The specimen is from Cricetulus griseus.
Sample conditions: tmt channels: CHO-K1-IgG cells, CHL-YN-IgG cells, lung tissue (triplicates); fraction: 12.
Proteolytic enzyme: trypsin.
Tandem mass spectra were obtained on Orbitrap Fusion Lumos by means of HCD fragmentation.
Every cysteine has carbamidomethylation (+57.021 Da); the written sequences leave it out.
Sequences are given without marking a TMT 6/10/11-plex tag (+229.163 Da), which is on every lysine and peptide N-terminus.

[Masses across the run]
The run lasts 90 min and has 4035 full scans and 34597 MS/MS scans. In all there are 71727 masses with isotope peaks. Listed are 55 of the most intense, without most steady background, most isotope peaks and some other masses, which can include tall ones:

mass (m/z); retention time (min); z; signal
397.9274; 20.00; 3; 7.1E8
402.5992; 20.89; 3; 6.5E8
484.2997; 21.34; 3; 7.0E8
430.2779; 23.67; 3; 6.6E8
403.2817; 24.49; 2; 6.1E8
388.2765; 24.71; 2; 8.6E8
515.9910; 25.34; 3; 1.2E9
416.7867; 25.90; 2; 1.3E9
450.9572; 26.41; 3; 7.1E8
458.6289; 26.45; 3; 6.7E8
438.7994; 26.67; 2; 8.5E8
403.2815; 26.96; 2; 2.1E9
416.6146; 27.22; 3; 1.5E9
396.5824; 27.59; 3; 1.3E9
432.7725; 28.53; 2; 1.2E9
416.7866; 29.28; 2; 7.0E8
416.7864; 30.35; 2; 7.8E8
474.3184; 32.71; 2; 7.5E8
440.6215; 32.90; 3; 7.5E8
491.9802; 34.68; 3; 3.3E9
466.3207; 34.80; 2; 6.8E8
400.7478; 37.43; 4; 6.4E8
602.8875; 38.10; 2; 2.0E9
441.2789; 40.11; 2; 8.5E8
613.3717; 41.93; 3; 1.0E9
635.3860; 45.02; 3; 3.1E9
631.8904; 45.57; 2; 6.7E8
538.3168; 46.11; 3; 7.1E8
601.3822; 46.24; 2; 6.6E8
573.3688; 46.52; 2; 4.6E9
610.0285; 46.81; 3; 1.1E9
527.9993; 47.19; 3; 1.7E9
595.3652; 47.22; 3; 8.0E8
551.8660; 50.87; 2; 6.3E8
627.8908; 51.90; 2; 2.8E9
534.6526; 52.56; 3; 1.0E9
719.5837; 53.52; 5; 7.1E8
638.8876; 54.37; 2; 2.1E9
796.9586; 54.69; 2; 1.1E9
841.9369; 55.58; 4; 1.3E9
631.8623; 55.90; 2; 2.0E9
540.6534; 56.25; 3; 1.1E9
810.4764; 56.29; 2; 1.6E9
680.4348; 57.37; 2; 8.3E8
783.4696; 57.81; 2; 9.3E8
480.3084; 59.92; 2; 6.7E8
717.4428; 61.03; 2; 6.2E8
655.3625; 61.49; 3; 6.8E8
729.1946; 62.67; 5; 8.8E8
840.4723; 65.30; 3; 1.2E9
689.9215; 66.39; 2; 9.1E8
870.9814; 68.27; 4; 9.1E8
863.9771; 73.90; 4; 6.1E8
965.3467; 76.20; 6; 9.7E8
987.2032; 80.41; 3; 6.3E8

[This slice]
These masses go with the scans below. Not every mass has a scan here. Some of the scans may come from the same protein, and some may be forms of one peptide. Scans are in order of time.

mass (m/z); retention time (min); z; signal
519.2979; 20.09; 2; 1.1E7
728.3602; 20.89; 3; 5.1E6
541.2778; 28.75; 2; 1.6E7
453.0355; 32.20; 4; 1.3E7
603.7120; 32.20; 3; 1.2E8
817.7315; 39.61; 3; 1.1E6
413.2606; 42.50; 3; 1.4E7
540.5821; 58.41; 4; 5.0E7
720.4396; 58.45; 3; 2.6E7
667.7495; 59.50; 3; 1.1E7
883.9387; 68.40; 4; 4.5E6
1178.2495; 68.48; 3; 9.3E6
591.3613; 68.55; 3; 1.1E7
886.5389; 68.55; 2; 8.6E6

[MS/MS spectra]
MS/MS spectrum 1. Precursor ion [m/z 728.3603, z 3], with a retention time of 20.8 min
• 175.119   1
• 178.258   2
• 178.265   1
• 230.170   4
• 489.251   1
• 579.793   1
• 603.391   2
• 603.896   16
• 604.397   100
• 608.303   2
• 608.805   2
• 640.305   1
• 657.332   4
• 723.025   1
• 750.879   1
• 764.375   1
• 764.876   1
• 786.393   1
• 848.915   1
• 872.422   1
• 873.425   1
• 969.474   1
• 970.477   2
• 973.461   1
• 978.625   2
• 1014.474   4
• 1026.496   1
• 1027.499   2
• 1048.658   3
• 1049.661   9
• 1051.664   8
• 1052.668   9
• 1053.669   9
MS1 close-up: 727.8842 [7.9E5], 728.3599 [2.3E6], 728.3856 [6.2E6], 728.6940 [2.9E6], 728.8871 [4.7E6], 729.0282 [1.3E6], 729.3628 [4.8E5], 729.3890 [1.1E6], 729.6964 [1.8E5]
Ions assigned:
m/z 175.119: y1 +R
m/z 657.332: y7
m/z 872.422: y10 +SGA
m/z 969.474: y11 +P
m/z 1026.496: y12 +G
m/z 489.251: b3 +SGD
m/z 848.915: b17(2+)
m/z 640.305: y7-NH3
m/z 230.170: whole tag
Putative IDs:
1. SGDRGETGPAGPSGAP[Oxidation]GPAGSR	unlikely
Protein: Collagen alpha-1(III) chain-like isoform 2 (H671_2g5666, A0A061IIR5), if the peptide is right

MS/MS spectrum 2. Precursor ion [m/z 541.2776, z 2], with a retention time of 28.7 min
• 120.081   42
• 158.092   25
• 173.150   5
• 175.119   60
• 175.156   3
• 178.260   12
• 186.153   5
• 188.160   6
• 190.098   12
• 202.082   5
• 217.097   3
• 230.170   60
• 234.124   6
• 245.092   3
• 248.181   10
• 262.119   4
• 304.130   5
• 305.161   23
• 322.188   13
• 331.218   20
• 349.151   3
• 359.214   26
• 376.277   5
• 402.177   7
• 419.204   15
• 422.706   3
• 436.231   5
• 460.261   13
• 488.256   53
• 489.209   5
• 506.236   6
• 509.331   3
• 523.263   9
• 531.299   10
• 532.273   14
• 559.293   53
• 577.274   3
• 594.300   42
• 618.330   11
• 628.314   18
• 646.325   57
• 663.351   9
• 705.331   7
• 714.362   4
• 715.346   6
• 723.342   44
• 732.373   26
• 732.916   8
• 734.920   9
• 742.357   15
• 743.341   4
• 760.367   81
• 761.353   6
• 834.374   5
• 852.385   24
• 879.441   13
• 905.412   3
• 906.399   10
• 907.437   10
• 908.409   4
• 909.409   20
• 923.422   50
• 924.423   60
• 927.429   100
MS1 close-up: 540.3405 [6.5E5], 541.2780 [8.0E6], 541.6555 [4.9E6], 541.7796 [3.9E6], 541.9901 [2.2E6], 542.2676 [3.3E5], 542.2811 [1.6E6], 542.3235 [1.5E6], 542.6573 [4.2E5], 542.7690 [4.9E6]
Ions assigned:
m/z 175.119: y1 +R
m/z 322.188: y2 +F
m/z 436.231: y3 +N
m/z 523.263: y4 +S
m/z 594.300: y5 +A
m/z 723.342: y6 +E
m/z 359.214: b1 +E
m/z 488.256: b2 +E
m/z 559.293: b3 +A
m/z 646.325: b4 +S
m/z 760.367: b5 +N
m/z 907.437: b6 +F
m/z 158.092: y1-NH3
m/z 305.161: y2-NH3
m/z 419.204: y3-NH3
m/z 506.236: y4-NH3
m/z 577.274: y5-NH3
m/z 705.331: y6-H2O
m/z 628.314: b4-H2O
m/z 742.357: b5-H2O
m/z 743.341: b5-NH3
m/z 331.218: a1
m/z 460.261: a2
m/z 531.299: a3
m/z 618.330: a4
m/z 732.373: a5
m/z 879.441: a6
m/z 532.273: precursor-H2O(2+)
m/z 202.082: int(SN)
m/z 234.124: int(NF-CO)
m/z 262.119: int(NF)
m/z 349.151: int(SNF)
m/z 120.081: immonium F
m/z 230.170: whole tag
Putative IDs:
1. EEASNFR	confident
Protein: Proteasome subunit alpha type (Psma3, A0A9J7GW96)

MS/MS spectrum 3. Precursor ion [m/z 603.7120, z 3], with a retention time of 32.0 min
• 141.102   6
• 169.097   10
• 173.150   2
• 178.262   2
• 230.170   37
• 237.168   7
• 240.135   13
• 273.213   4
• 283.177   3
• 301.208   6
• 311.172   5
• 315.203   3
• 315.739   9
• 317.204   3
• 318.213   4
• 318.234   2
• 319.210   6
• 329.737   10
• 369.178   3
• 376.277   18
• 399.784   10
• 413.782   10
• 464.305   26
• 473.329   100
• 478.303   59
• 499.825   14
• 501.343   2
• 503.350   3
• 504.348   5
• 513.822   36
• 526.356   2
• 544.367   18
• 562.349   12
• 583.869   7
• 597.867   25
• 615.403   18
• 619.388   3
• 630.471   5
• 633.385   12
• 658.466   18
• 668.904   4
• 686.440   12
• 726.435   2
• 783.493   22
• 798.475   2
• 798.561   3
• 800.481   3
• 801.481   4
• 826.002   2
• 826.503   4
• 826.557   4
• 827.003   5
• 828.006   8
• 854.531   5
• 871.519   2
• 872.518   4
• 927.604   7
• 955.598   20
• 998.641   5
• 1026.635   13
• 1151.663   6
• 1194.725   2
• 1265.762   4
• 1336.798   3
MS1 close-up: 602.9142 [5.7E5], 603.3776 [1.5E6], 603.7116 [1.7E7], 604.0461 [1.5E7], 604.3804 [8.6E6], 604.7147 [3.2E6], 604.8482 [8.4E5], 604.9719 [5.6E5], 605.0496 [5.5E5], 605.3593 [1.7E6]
Ions assigned:
m/z 376.277: y1 +K
m/z 473.329: y2 +P
m/z 237.168: y2(2+)
m/z 544.367: y3 +A
m/z 615.403: y4 +A
m/z 686.440: y5 +A
m/z 783.493: y6 +P
m/z 854.531: y7 +A
m/z 1151.663: y10 +PAE
m/z 301.208: b1 +A
m/z 658.466: b2 +K
m/z 329.737: b2(2+)
m/z 826.557: b4 +PA
m/z 413.782: b4(2+)
m/z 955.598: b5 +E
m/z 478.303: b5(2+)
m/z 1026.635: b6 +A
m/z 513.822: b6(2+)
m/z 562.349: b7(2+) +P
m/z 1194.725: b8 +A
m/z 597.867: b8(2+)
m/z 1265.762: b9 +A
m/z 633.385: b9(2+)
m/z 1336.798: b10 +A
m/z 668.904: b10(2+)
m/z 526.356: y3-H2O
m/z 273.213: a1
m/z 630.471: a2
m/z 798.561: a4
m/z 927.604: a5
m/z 998.641: a6
m/z 141.102: int(PA-CO)
m/z 169.097: int(PA)
m/z 240.135: int(APA)
m/z 311.172: int(APAA)
m/z 369.178: int(PAEA)
m/z 230.170: whole tag
Putative IDs:
1. AKPAEAPAAAPK	confident
Protein: Dihydrolipoyllysine-residue succinyltransferase component of 2-oxoglutarate dehydrogenase complex, mitochondrial (Dlst, A0A8C2MLZ6)

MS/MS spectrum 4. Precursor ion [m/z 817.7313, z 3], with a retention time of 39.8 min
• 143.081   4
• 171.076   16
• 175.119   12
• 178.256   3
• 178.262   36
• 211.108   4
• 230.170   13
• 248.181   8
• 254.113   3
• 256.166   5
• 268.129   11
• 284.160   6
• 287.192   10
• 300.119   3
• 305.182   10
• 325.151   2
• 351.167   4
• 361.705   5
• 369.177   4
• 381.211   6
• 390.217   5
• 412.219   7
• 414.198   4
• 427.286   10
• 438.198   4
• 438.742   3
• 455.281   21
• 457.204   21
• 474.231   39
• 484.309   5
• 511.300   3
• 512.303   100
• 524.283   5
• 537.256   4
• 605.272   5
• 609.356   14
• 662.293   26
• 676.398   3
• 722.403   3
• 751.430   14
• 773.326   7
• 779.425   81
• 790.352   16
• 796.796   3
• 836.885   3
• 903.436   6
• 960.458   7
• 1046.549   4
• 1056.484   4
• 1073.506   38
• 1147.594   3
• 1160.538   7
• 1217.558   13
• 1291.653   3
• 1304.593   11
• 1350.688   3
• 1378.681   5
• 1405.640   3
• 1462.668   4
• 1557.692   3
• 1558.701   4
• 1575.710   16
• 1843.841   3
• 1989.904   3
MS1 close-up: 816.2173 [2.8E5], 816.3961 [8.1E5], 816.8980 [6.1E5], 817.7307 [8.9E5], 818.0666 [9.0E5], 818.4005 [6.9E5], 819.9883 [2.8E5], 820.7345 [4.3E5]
Ions assigned:
m/z 175.119: y1 +R
m/z 474.231: y4 +P[Oxidation]GE
m/z 605.272: y5 +M
m/z 662.293: y6 +G
m/z 790.352: y7 +Q
m/z 903.436: y8 +L
m/z 960.458: y9 +G
m/z 1073.506: y10 +P[Oxidation]
m/z 537.256: y10(2+)
m/z 1160.538: y11 +S
m/z 1217.558: y12 +G
m/z 1304.593: y13 +S
m/z 1405.640: y14 +T
m/z 1462.668: y15 +G
m/z 1575.710: y16 +P[Oxidation]
m/z 836.885: y17(2+) +P
m/z 287.192: b1 +G
m/z 455.281: b3 +PA
m/z 512.303: b4 +G
m/z 609.356: b5 +P
m/z 722.403: b6 +P[Oxidation]
m/z 779.425: b7 +G
m/z 1046.549: b10 +PP[Oxidation]G
m/z 1147.594: b11 +T
m/z 1291.653: b13 +SG
m/z 1378.681: b14 +S
m/z 457.204: y4-NH3
m/z 773.326: y7-NH3
m/z 1056.484: y10-NH3
m/z 1557.692: y16-H2O
m/z 427.286: a3
m/z 484.309: a4
m/z 751.430: a7
m/z 1350.688: a14
m/z 143.081: int(P[Oxidation]G-CO)
m/z 171.076: int(P[Oxidation]G)
m/z 211.108: int(PP[Oxidation])
m/z 268.129: int(GPP[Oxidation])
m/z 284.160: int(P[Oxidation]GL)
m/z 300.119: int(P[Oxidation]GE)
m/z 325.151: int(GPP[Oxidation]G)
m/z 369.177: int(PP[Oxidation]GT)
m/z 412.219: int(P[Oxidation]GLQ)
m/z 438.198: int(P[Oxidation]GPP[Oxidation]G)
m/z 230.170: whole tag
m/z 1558.701: y16-H2O iso1
Putative IDs:
1. GPAGPP[Oxidation]GPP[Oxidation]GTSGSP[Oxidation]GLQGMP[Oxidation]GER	likely
Protein: Collagen alpha-1(III) chain-like isoform 2 (H671_2g5666, A0A061IIR5), if the peptide is right

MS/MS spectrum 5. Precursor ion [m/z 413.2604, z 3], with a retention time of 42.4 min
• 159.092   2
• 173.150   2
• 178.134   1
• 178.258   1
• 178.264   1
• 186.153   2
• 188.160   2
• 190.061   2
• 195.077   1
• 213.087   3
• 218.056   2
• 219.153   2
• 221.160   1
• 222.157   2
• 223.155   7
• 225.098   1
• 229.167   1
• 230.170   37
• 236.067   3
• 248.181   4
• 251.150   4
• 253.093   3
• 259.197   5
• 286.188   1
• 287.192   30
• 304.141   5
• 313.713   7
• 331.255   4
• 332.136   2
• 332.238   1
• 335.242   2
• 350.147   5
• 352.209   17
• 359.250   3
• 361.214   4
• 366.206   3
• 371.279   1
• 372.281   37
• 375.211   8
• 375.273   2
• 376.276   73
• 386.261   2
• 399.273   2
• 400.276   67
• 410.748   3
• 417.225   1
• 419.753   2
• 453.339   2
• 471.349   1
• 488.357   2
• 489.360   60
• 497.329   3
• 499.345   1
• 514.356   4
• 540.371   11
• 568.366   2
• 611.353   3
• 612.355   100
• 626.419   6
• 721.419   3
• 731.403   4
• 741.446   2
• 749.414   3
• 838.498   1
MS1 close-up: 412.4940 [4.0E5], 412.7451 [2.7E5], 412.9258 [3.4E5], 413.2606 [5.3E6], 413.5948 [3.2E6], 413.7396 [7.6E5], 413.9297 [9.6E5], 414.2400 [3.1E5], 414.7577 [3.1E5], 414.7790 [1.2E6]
Ions assigned:
m/z 376.276: y1 +K
m/z 489.360: y2 +L
m/z 626.419: y3 +H
m/z 313.713: y3(2+)
m/z 741.446: y4 +D
m/z 838.498: y5 +P
m/z 419.753: y5(2+)
m/z 287.192: b1 +G
m/z 400.276: b2 +L
m/z 497.329: b3 +P
m/z 612.355: b4 +D
m/z 749.414: b5 +H
m/z 375.211: b5(2+)
m/z 359.250: y1-NH3
m/z 471.349: y2-H2O
m/z 410.748: y5-H2O(2+)
m/z 731.403: b5-H2O
m/z 366.206: b5-H2O(2+)
m/z 259.197: a1
m/z 372.281: a2
m/z 721.419: a5
m/z 213.087: int(PD)
m/z 223.155: int(HL-CO)
m/z 225.098: int(DH-CO)
m/z 251.150: int(HL)
m/z 253.093: int(DH)
m/z 350.147: int(PDH)
m/z 230.170: whole tag
Putative IDs:
1. GLPDHLK	confident
Protein: Glutathione S-transferase Mu 4 (I79_024324, G3IKC3)

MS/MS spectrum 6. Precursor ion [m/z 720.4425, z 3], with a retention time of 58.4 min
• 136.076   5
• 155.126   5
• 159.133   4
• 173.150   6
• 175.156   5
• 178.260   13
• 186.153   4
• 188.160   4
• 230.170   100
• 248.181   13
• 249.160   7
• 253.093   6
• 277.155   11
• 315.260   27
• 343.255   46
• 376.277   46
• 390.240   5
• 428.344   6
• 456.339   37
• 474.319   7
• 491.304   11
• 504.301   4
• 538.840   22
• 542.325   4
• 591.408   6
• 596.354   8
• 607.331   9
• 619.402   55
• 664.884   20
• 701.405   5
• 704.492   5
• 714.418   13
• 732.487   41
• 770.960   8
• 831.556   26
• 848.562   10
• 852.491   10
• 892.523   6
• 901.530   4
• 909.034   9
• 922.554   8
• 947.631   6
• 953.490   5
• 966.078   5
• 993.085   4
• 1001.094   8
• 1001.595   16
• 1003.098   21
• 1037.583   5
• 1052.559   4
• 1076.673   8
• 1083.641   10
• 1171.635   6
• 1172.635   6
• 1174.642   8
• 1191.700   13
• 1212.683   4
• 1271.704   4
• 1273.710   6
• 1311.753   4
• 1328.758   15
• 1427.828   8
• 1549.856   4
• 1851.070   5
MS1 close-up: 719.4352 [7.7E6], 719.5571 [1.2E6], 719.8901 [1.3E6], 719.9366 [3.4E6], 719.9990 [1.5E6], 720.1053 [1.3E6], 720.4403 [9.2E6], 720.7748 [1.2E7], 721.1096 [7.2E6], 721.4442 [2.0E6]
Ions assigned:
m/z 376.277: y1 +K
m/z 491.304: y2 +D
m/z 848.562: y3 +K
m/z 947.631: y4 +V
m/z 474.319: y4(2+)
m/z 1076.673: y5 +E
m/z 538.840: y5(2+)
m/z 1191.700: y6 +D
m/z 596.354: y6(2+)
m/z 1328.758: y7 +H
m/z 664.884: y7(2+)
m/z 1427.828: y8 +V
m/z 714.418: y8(2+)
m/z 770.960: y9(2+) +I
m/z 852.491: y10(2+) +Y
m/z 909.034: y11(2+) +I
m/z 343.255: b1 +I
m/z 456.339: b2 +I
m/z 619.402: b3 +Y
m/z 732.487: b4 +I
m/z 831.556: b5 +V
m/z 1083.641: b7 +HD
m/z 542.325: b7(2+)
m/z 1212.683: b8 +E
m/z 1311.753: b9 +V
m/z 892.523: b11(2+) +KD
m/z 315.260: a1
m/z 428.344: a2
m/z 591.408: a3
m/z 704.492: a4
m/z 249.160: int(IY-CO)
m/z 253.093: int(HD)
m/z 277.155: int(IY)
m/z 390.240: int(IYI)
m/z 701.405: int(DEVK)
m/z 136.076: immonium Y
m/z 230.170: whole tag
Putative IDs:
1. IIYIVHDEVKDK	confident
Protein: Proteasome subunit alpha type (Psma3, A0A9J7GW96)

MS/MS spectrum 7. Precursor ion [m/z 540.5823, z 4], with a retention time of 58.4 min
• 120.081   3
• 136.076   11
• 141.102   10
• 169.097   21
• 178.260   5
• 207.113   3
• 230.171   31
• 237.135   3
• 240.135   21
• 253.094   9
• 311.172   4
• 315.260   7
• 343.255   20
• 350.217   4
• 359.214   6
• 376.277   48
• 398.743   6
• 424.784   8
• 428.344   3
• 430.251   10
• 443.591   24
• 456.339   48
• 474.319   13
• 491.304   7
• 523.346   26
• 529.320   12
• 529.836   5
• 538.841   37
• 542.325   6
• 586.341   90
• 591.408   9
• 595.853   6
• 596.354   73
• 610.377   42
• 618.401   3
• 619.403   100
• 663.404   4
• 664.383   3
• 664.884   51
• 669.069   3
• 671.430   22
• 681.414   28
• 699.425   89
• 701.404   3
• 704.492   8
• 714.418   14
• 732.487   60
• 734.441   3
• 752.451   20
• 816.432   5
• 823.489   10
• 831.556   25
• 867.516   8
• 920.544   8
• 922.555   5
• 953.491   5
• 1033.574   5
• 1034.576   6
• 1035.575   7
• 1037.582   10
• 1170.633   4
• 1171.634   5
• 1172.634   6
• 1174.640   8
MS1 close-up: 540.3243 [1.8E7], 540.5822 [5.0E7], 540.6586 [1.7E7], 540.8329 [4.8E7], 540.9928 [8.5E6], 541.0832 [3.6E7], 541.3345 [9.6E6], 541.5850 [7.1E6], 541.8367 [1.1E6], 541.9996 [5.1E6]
The same neutral mass as scan 6, in a different charge state and at about the same time. The peaks in common include that scan's b7(2+), y1, y2, y4(2+), y5(2+), y6(2+), y7(2+) and y8(2+).
Ions assigned:
m/z 376.277: y1 +K
m/z 491.304: y2 +D
m/z 424.784: y3(2+) +K
m/z 474.319: y4(2+) +V
m/z 538.841: y5(2+) +E
m/z 596.354: y6(2+) +D
m/z 664.884: y7(2+) +H
m/z 443.591: y7(3+)
m/z 714.418: y8(2+) +V
m/z 343.255: b1 +I
m/z 456.339: b2 +I
m/z 619.403: b3 +Y
m/z 732.487: b4 +I
m/z 831.556: b5 +V
m/z 542.325: b7(2+) +HD
m/z 529.836: y5-H2O(2+)
m/z 315.260: a1
m/z 428.344: a2
m/z 591.408: a3
m/z 704.492: a4
m/z 237.135: int(VH)
m/z 253.094: int(HD)
m/z 350.217: int(IVH)
m/z 701.404: int(DEVK)
m/z 136.076: immonium Y
m/z 230.171: whole tag
Putative IDs:
1. IIYIVHDEVKDK	confident
Protein: Proteasome subunit alpha type (Psma3, A0A9J7GW96)
Probably mixed in: EAVGIPAAASFK, charge 3, m/z 540.32; its peaks: b2 430.251, y2 523.346, b3 529.320, b4 586.341, y3 610.377, y4 681.414, b5 699.425, y5 752.451, y6 823.489, b7 867.516, y7 920.544

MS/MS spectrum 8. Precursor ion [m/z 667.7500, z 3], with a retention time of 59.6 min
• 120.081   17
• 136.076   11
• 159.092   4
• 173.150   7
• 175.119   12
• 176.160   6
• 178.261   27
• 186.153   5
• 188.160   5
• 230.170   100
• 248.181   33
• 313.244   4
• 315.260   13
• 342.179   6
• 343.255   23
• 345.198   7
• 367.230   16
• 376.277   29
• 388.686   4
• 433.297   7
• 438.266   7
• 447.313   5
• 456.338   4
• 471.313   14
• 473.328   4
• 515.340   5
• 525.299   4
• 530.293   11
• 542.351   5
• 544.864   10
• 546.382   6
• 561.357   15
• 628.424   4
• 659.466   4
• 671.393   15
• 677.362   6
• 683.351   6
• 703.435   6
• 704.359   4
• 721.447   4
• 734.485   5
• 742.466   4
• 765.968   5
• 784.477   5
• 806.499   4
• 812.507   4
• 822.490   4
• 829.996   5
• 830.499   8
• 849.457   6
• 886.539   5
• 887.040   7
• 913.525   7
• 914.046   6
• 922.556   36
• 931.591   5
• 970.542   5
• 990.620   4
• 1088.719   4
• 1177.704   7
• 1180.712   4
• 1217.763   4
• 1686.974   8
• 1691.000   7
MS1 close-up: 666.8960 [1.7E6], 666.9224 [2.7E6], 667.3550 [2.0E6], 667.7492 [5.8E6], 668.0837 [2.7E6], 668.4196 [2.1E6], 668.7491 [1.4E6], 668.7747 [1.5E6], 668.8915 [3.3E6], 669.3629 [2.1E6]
Ions assigned:
m/z 376.277: y1 +K
m/z 561.357: y3 +GQ
m/z 1088.719: y6 +GLK
m/z 544.864: y6(2+)
m/z 1217.763: y7 +E
m/z 765.968: y10(2+) +AEI
m/z 829.996: y11(2+) +Q
m/z 343.255: b1 +L
m/z 471.313: b2 +Q
m/z 542.351: b3 +A
m/z 671.393: b4 +E
m/z 784.477: b5 +I
m/z 913.525: b6 +E
m/z 970.542: b7 +G
m/z 721.447: y9-H2O(2+)
m/z 315.260: a1
m/z 230.170: whole tag
m/z 830.499: y11(2+) iso1
Putative IDs:
1. LQAEIEGLKGQK	confident
Protein: Keratin, type II cytoskeletal 8 (Krt8, G3IH98) (or a close relative)

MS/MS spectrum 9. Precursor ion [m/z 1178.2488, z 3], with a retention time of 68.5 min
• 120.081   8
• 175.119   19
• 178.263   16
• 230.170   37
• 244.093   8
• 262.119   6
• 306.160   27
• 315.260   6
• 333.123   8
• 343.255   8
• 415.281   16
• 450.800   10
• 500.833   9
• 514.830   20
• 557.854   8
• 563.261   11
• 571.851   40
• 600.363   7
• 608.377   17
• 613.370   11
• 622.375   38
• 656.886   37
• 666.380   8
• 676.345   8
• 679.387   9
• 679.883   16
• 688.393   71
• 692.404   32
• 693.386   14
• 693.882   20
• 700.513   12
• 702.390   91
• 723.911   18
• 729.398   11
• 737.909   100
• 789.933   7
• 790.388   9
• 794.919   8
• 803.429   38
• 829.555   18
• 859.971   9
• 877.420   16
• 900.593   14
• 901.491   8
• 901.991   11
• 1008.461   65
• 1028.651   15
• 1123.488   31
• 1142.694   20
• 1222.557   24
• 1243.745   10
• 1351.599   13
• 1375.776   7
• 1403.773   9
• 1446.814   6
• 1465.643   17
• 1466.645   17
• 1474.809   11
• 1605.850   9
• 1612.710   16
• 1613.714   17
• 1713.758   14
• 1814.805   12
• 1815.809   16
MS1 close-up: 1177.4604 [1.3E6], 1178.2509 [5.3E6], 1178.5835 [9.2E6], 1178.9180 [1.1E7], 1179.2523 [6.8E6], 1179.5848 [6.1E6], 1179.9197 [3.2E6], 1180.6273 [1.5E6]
Ions assigned:
m/z 175.119: y1 +R
m/z 306.160: y2 +M
m/z 563.261: y4 +QE
m/z 676.345: y5 +I
m/z 790.388: y6 +N
m/z 877.420: y7 +S
m/z 1008.461: y8 +M
m/z 1123.488: y9 +D
m/z 1222.557: y10 +V
m/z 1351.599: y11 +E
m/z 1465.643: y12 +N
m/z 1612.710: y13 +F
m/z 1713.758: y14 +T
m/z 1814.805: y15 +T
m/z 343.255: b1 +L
m/z 700.513: b2 +K
m/z 829.555: b3 +E
m/z 415.281: b3(2+)
m/z 900.593: b4 +A
m/z 450.800: b4(2+)
m/z 1028.651: b5 +Q
m/z 514.830: b5(2+)
m/z 1142.694: b6 +N
m/z 571.851: b6(2+)
m/z 1243.745: b7 +T
m/z 622.375: b7(2+)
m/z 1403.773: b8 +C
m/z 702.390: b8(2+)
m/z 1474.809: b9 +A
m/z 737.909: b9(2+)
m/z 1605.850: b10 +M
m/z 803.429: b10(2+)
m/z 859.971: b11(2+) +L
m/z 613.370: b7-H2O(2+)
m/z 693.386: b8-H2O(2+)
m/z 693.882: b8-NH3(2+)
m/z 729.398: b9-NH3(2+)
m/z 794.919: b10-NH3(2+)
m/z 901.491: b12-H2O(2+)
m/z 315.260: a1
m/z 1375.776: a8
m/z 1446.814: a9
m/z 244.093: int(NE)
m/z 262.119: int(FN)
m/z 333.123: int(TCA)
m/z 120.081: immonium F
m/z 230.170: whole tag
m/z 901.991: b12-H2O(2+) iso1
m/z 1466.645: y12 iso1
m/z 1613.714: y13 iso1
m/z 1815.809: y15 iso1
Putative IDs:
1. LKEAQNTCAMLTTFNEVDMSNIQEMR	confident
Protein: Dihydrolipoyllysine-residue succinyltransferase component of 2-oxoglutarate dehydrogenase complex, mitochondrial (Dlst, A0A8C2MLZ6)

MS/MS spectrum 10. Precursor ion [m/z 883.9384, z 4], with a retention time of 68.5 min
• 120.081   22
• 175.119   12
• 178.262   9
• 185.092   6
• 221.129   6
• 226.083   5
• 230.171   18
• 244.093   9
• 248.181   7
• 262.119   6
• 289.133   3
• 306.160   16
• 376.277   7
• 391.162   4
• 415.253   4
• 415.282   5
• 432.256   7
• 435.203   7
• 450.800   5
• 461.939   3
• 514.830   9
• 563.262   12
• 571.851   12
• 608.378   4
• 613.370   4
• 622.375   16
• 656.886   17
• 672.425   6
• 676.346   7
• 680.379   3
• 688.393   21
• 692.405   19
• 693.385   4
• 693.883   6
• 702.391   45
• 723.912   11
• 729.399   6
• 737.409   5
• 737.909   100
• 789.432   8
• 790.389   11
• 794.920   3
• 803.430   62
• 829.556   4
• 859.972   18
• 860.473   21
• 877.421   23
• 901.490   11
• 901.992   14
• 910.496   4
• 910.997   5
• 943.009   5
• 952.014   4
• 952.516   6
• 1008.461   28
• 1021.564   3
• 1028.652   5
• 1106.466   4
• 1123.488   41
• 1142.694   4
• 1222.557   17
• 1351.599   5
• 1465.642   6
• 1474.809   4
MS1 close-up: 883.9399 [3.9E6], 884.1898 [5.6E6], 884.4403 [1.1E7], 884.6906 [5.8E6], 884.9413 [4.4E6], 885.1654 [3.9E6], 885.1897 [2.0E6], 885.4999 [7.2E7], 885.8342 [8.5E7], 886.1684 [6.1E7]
The same neutral mass as scan 9, at another charge and at about the same time. Recurring here: that scan's y5, y6, y7, y8, y9, y10, y11 and y12.
Ions assigned:
m/z 175.119: y1 +R
m/z 306.160: y2 +M
m/z 435.203: y3 +E
m/z 563.262: y4 +Q
m/z 676.346: y5 +I
m/z 790.389: y6 +N
m/z 877.421: y7 +S
m/z 1008.461: y8 +M
m/z 1123.488: y9 +D
m/z 1222.557: y10 +V
m/z 1351.599: y11 +E
m/z 1465.642: y12 +N
m/z 829.556: b3 +LKE
m/z 415.282: b3(2+)
m/z 450.800: b4(2+) +A
m/z 1028.652: b5 +Q
m/z 514.830: b5(2+)
m/z 1142.694: b6 +N
m/z 571.851: b6(2+)
m/z 622.375: b7(2+) +T
m/z 702.391: b8(2+) +C
m/z 1474.809: b9 +A
m/z 737.909: b9(2+)
m/z 803.430: b10(2+) +M
m/z 859.972: b11(2+) +L
m/z 910.496: b12(2+) +T
m/z 289.133: y2-NH3
m/z 1106.466: y9-NH3
m/z 613.370: b7-H2O(2+)
m/z 693.385: b8-H2O(2+)
m/z 693.883: b8-NH3(2+)
m/z 729.399: b9-NH3(2+)
m/z 794.920: b10-NH3(2+)
m/z 901.490: b12-H2O(2+)
m/z 952.014: b13-H2O(2+)
m/z 226.083: int(NE-H2O)
m/z 244.093: int(NE)
m/z 262.119: int(FN)
m/z 391.162: int(FNE)
m/z 120.081: immonium F
m/z 230.171: whole tag
m/z 860.473: b11(2+) iso1
m/z 901.992: b12-H2O(2+) iso1
m/z 910.997: b12(2+) iso1
m/z 952.516: b13-H2O(2+) iso1
Putative IDs:
1. LKEAQNTCAMLTTFNEVDMSNIQEMR	confident
Protein: Dihydrolipoyllysine-residue succinyltransferase component of 2-oxoglutarate dehydrogenase complex, mitochondrial (Dlst, A0A8C2MLZ6)

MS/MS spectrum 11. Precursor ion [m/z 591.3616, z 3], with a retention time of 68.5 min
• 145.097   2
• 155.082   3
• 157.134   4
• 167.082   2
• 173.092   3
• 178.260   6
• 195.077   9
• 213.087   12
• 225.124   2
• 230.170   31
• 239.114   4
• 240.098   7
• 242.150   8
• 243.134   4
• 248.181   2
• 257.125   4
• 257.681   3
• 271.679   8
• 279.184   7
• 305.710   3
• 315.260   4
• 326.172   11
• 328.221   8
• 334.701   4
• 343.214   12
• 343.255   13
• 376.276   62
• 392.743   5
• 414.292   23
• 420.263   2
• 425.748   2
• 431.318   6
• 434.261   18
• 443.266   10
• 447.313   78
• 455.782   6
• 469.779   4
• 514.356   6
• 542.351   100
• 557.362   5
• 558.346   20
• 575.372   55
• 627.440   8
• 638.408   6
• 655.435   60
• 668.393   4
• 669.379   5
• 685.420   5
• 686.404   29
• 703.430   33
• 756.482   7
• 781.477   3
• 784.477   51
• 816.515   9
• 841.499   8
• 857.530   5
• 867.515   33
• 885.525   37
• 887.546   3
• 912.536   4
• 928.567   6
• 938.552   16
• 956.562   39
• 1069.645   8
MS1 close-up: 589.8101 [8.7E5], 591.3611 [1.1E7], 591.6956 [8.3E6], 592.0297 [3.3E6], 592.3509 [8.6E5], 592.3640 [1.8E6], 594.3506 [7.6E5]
Ions assigned:
m/z 376.276: y1 +K
m/z 447.313: y2 +A
m/z 575.372: y3 +Q
m/z 703.430: y4 +Q
m/z 816.515: y5 +L
m/z 887.546: y6 +A
m/z 343.255: b1 +L
m/z 414.292: b2 +A
m/z 542.351: b3 +Q
m/z 655.435: b4 +L
m/z 784.477: b5 +E
m/z 885.525: b6 +T
m/z 956.562: b7 +A
m/z 1069.645: b8 +L
m/z 557.362: y3-H2O
m/z 558.346: y3-NH3
m/z 685.420: y4-H2O
m/z 686.404: y4-NH3
m/z 638.408: b4-NH3
m/z 867.515: b6-H2O
m/z 938.552: b7-H2O
m/z 315.260: a1
m/z 514.356: a3
m/z 627.440: a4
m/z 756.482: a5
m/z 857.530: a6
m/z 928.567: a7
m/z 145.097: int(TA-CO)
m/z 155.082: int(TA-H2O)
m/z 173.092: int(TA)
m/z 225.124: int(LE-H2O)
m/z 242.150: int(QL)
m/z 243.134: int(LE)
m/z 257.125: int(QQ)
m/z 230.170: whole tag
Putative IDs:
1. LAQLETALQQAK	confident
Protein: Keratin, type II cytoskeletal 8 (Krt8, G3IH98) (or a close relative)

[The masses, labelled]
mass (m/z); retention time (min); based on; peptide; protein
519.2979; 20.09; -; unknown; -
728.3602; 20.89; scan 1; SGDRGETGPAGPSGAP[Oxidation]GPAGSR (only a guess); Collagen alpha-1(III) chain-like isoform 2 (A0A061IIR5), if the peptide is right
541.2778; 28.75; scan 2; EEASNFR; Psma3
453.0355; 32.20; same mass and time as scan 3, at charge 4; AKPAEAPAAAPK; Dlst
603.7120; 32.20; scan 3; AKPAEAPAAAPK; Dlst
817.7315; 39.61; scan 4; GPAGPP[Oxidation]GPP[Oxidation]GTSGSP[Oxidation]GLQGMP[Oxidation]GER (uncertain); Collagen alpha-1(III) chain-like isoform 2 (A0A061IIR5), if the peptide is right
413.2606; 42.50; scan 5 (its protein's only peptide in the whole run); GLPDHLK; Glutathione S-transferase Mu 4 (G3IKC3) (rests on one peptide)
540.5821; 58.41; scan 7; IIYIVHDEVKDK; Psma3
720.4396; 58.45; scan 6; IIYIVHDEVKDK; Psma3
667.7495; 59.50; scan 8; LQAEIEGLKGQK; Krt8 (or a close relative)
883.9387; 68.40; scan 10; LKEAQNTCAMLTTFNEVDMSNIQEMR; Dlst
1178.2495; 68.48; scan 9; LKEAQNTCAMLTTFNEVDMSNIQEMR; Dlst
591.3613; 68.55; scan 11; LAQLETALQQAK; Krt8 (or a close relative)
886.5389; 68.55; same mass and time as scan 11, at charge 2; LAQLETALQQAK; Krt8 (or a close relative)

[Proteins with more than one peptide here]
- Scans 2, 6 and 7: 2 peptides of Proteasome subunit alpha type (Psma3, A0A9J7GW96). These scans cover residues 132-138 and 235-246 of its 293 residues.
- Scans 3, 9 and 10: 2 peptides of Dihydrolipoyllysine-residue succinyltransferase component of 2-oxoglutarate dehydrogenase complex, mitochondrial (Dlst, A0A8C2MLZ6). These scans cover residues 154-165 and 239-264 of its 454 residues.
- Scans 8 and 11: 2 peptides of Keratin, type II cytoskeletal 8 (Krt8, G3IH98). These scans cover residues 322-333 and 358-369 of its 488 residues.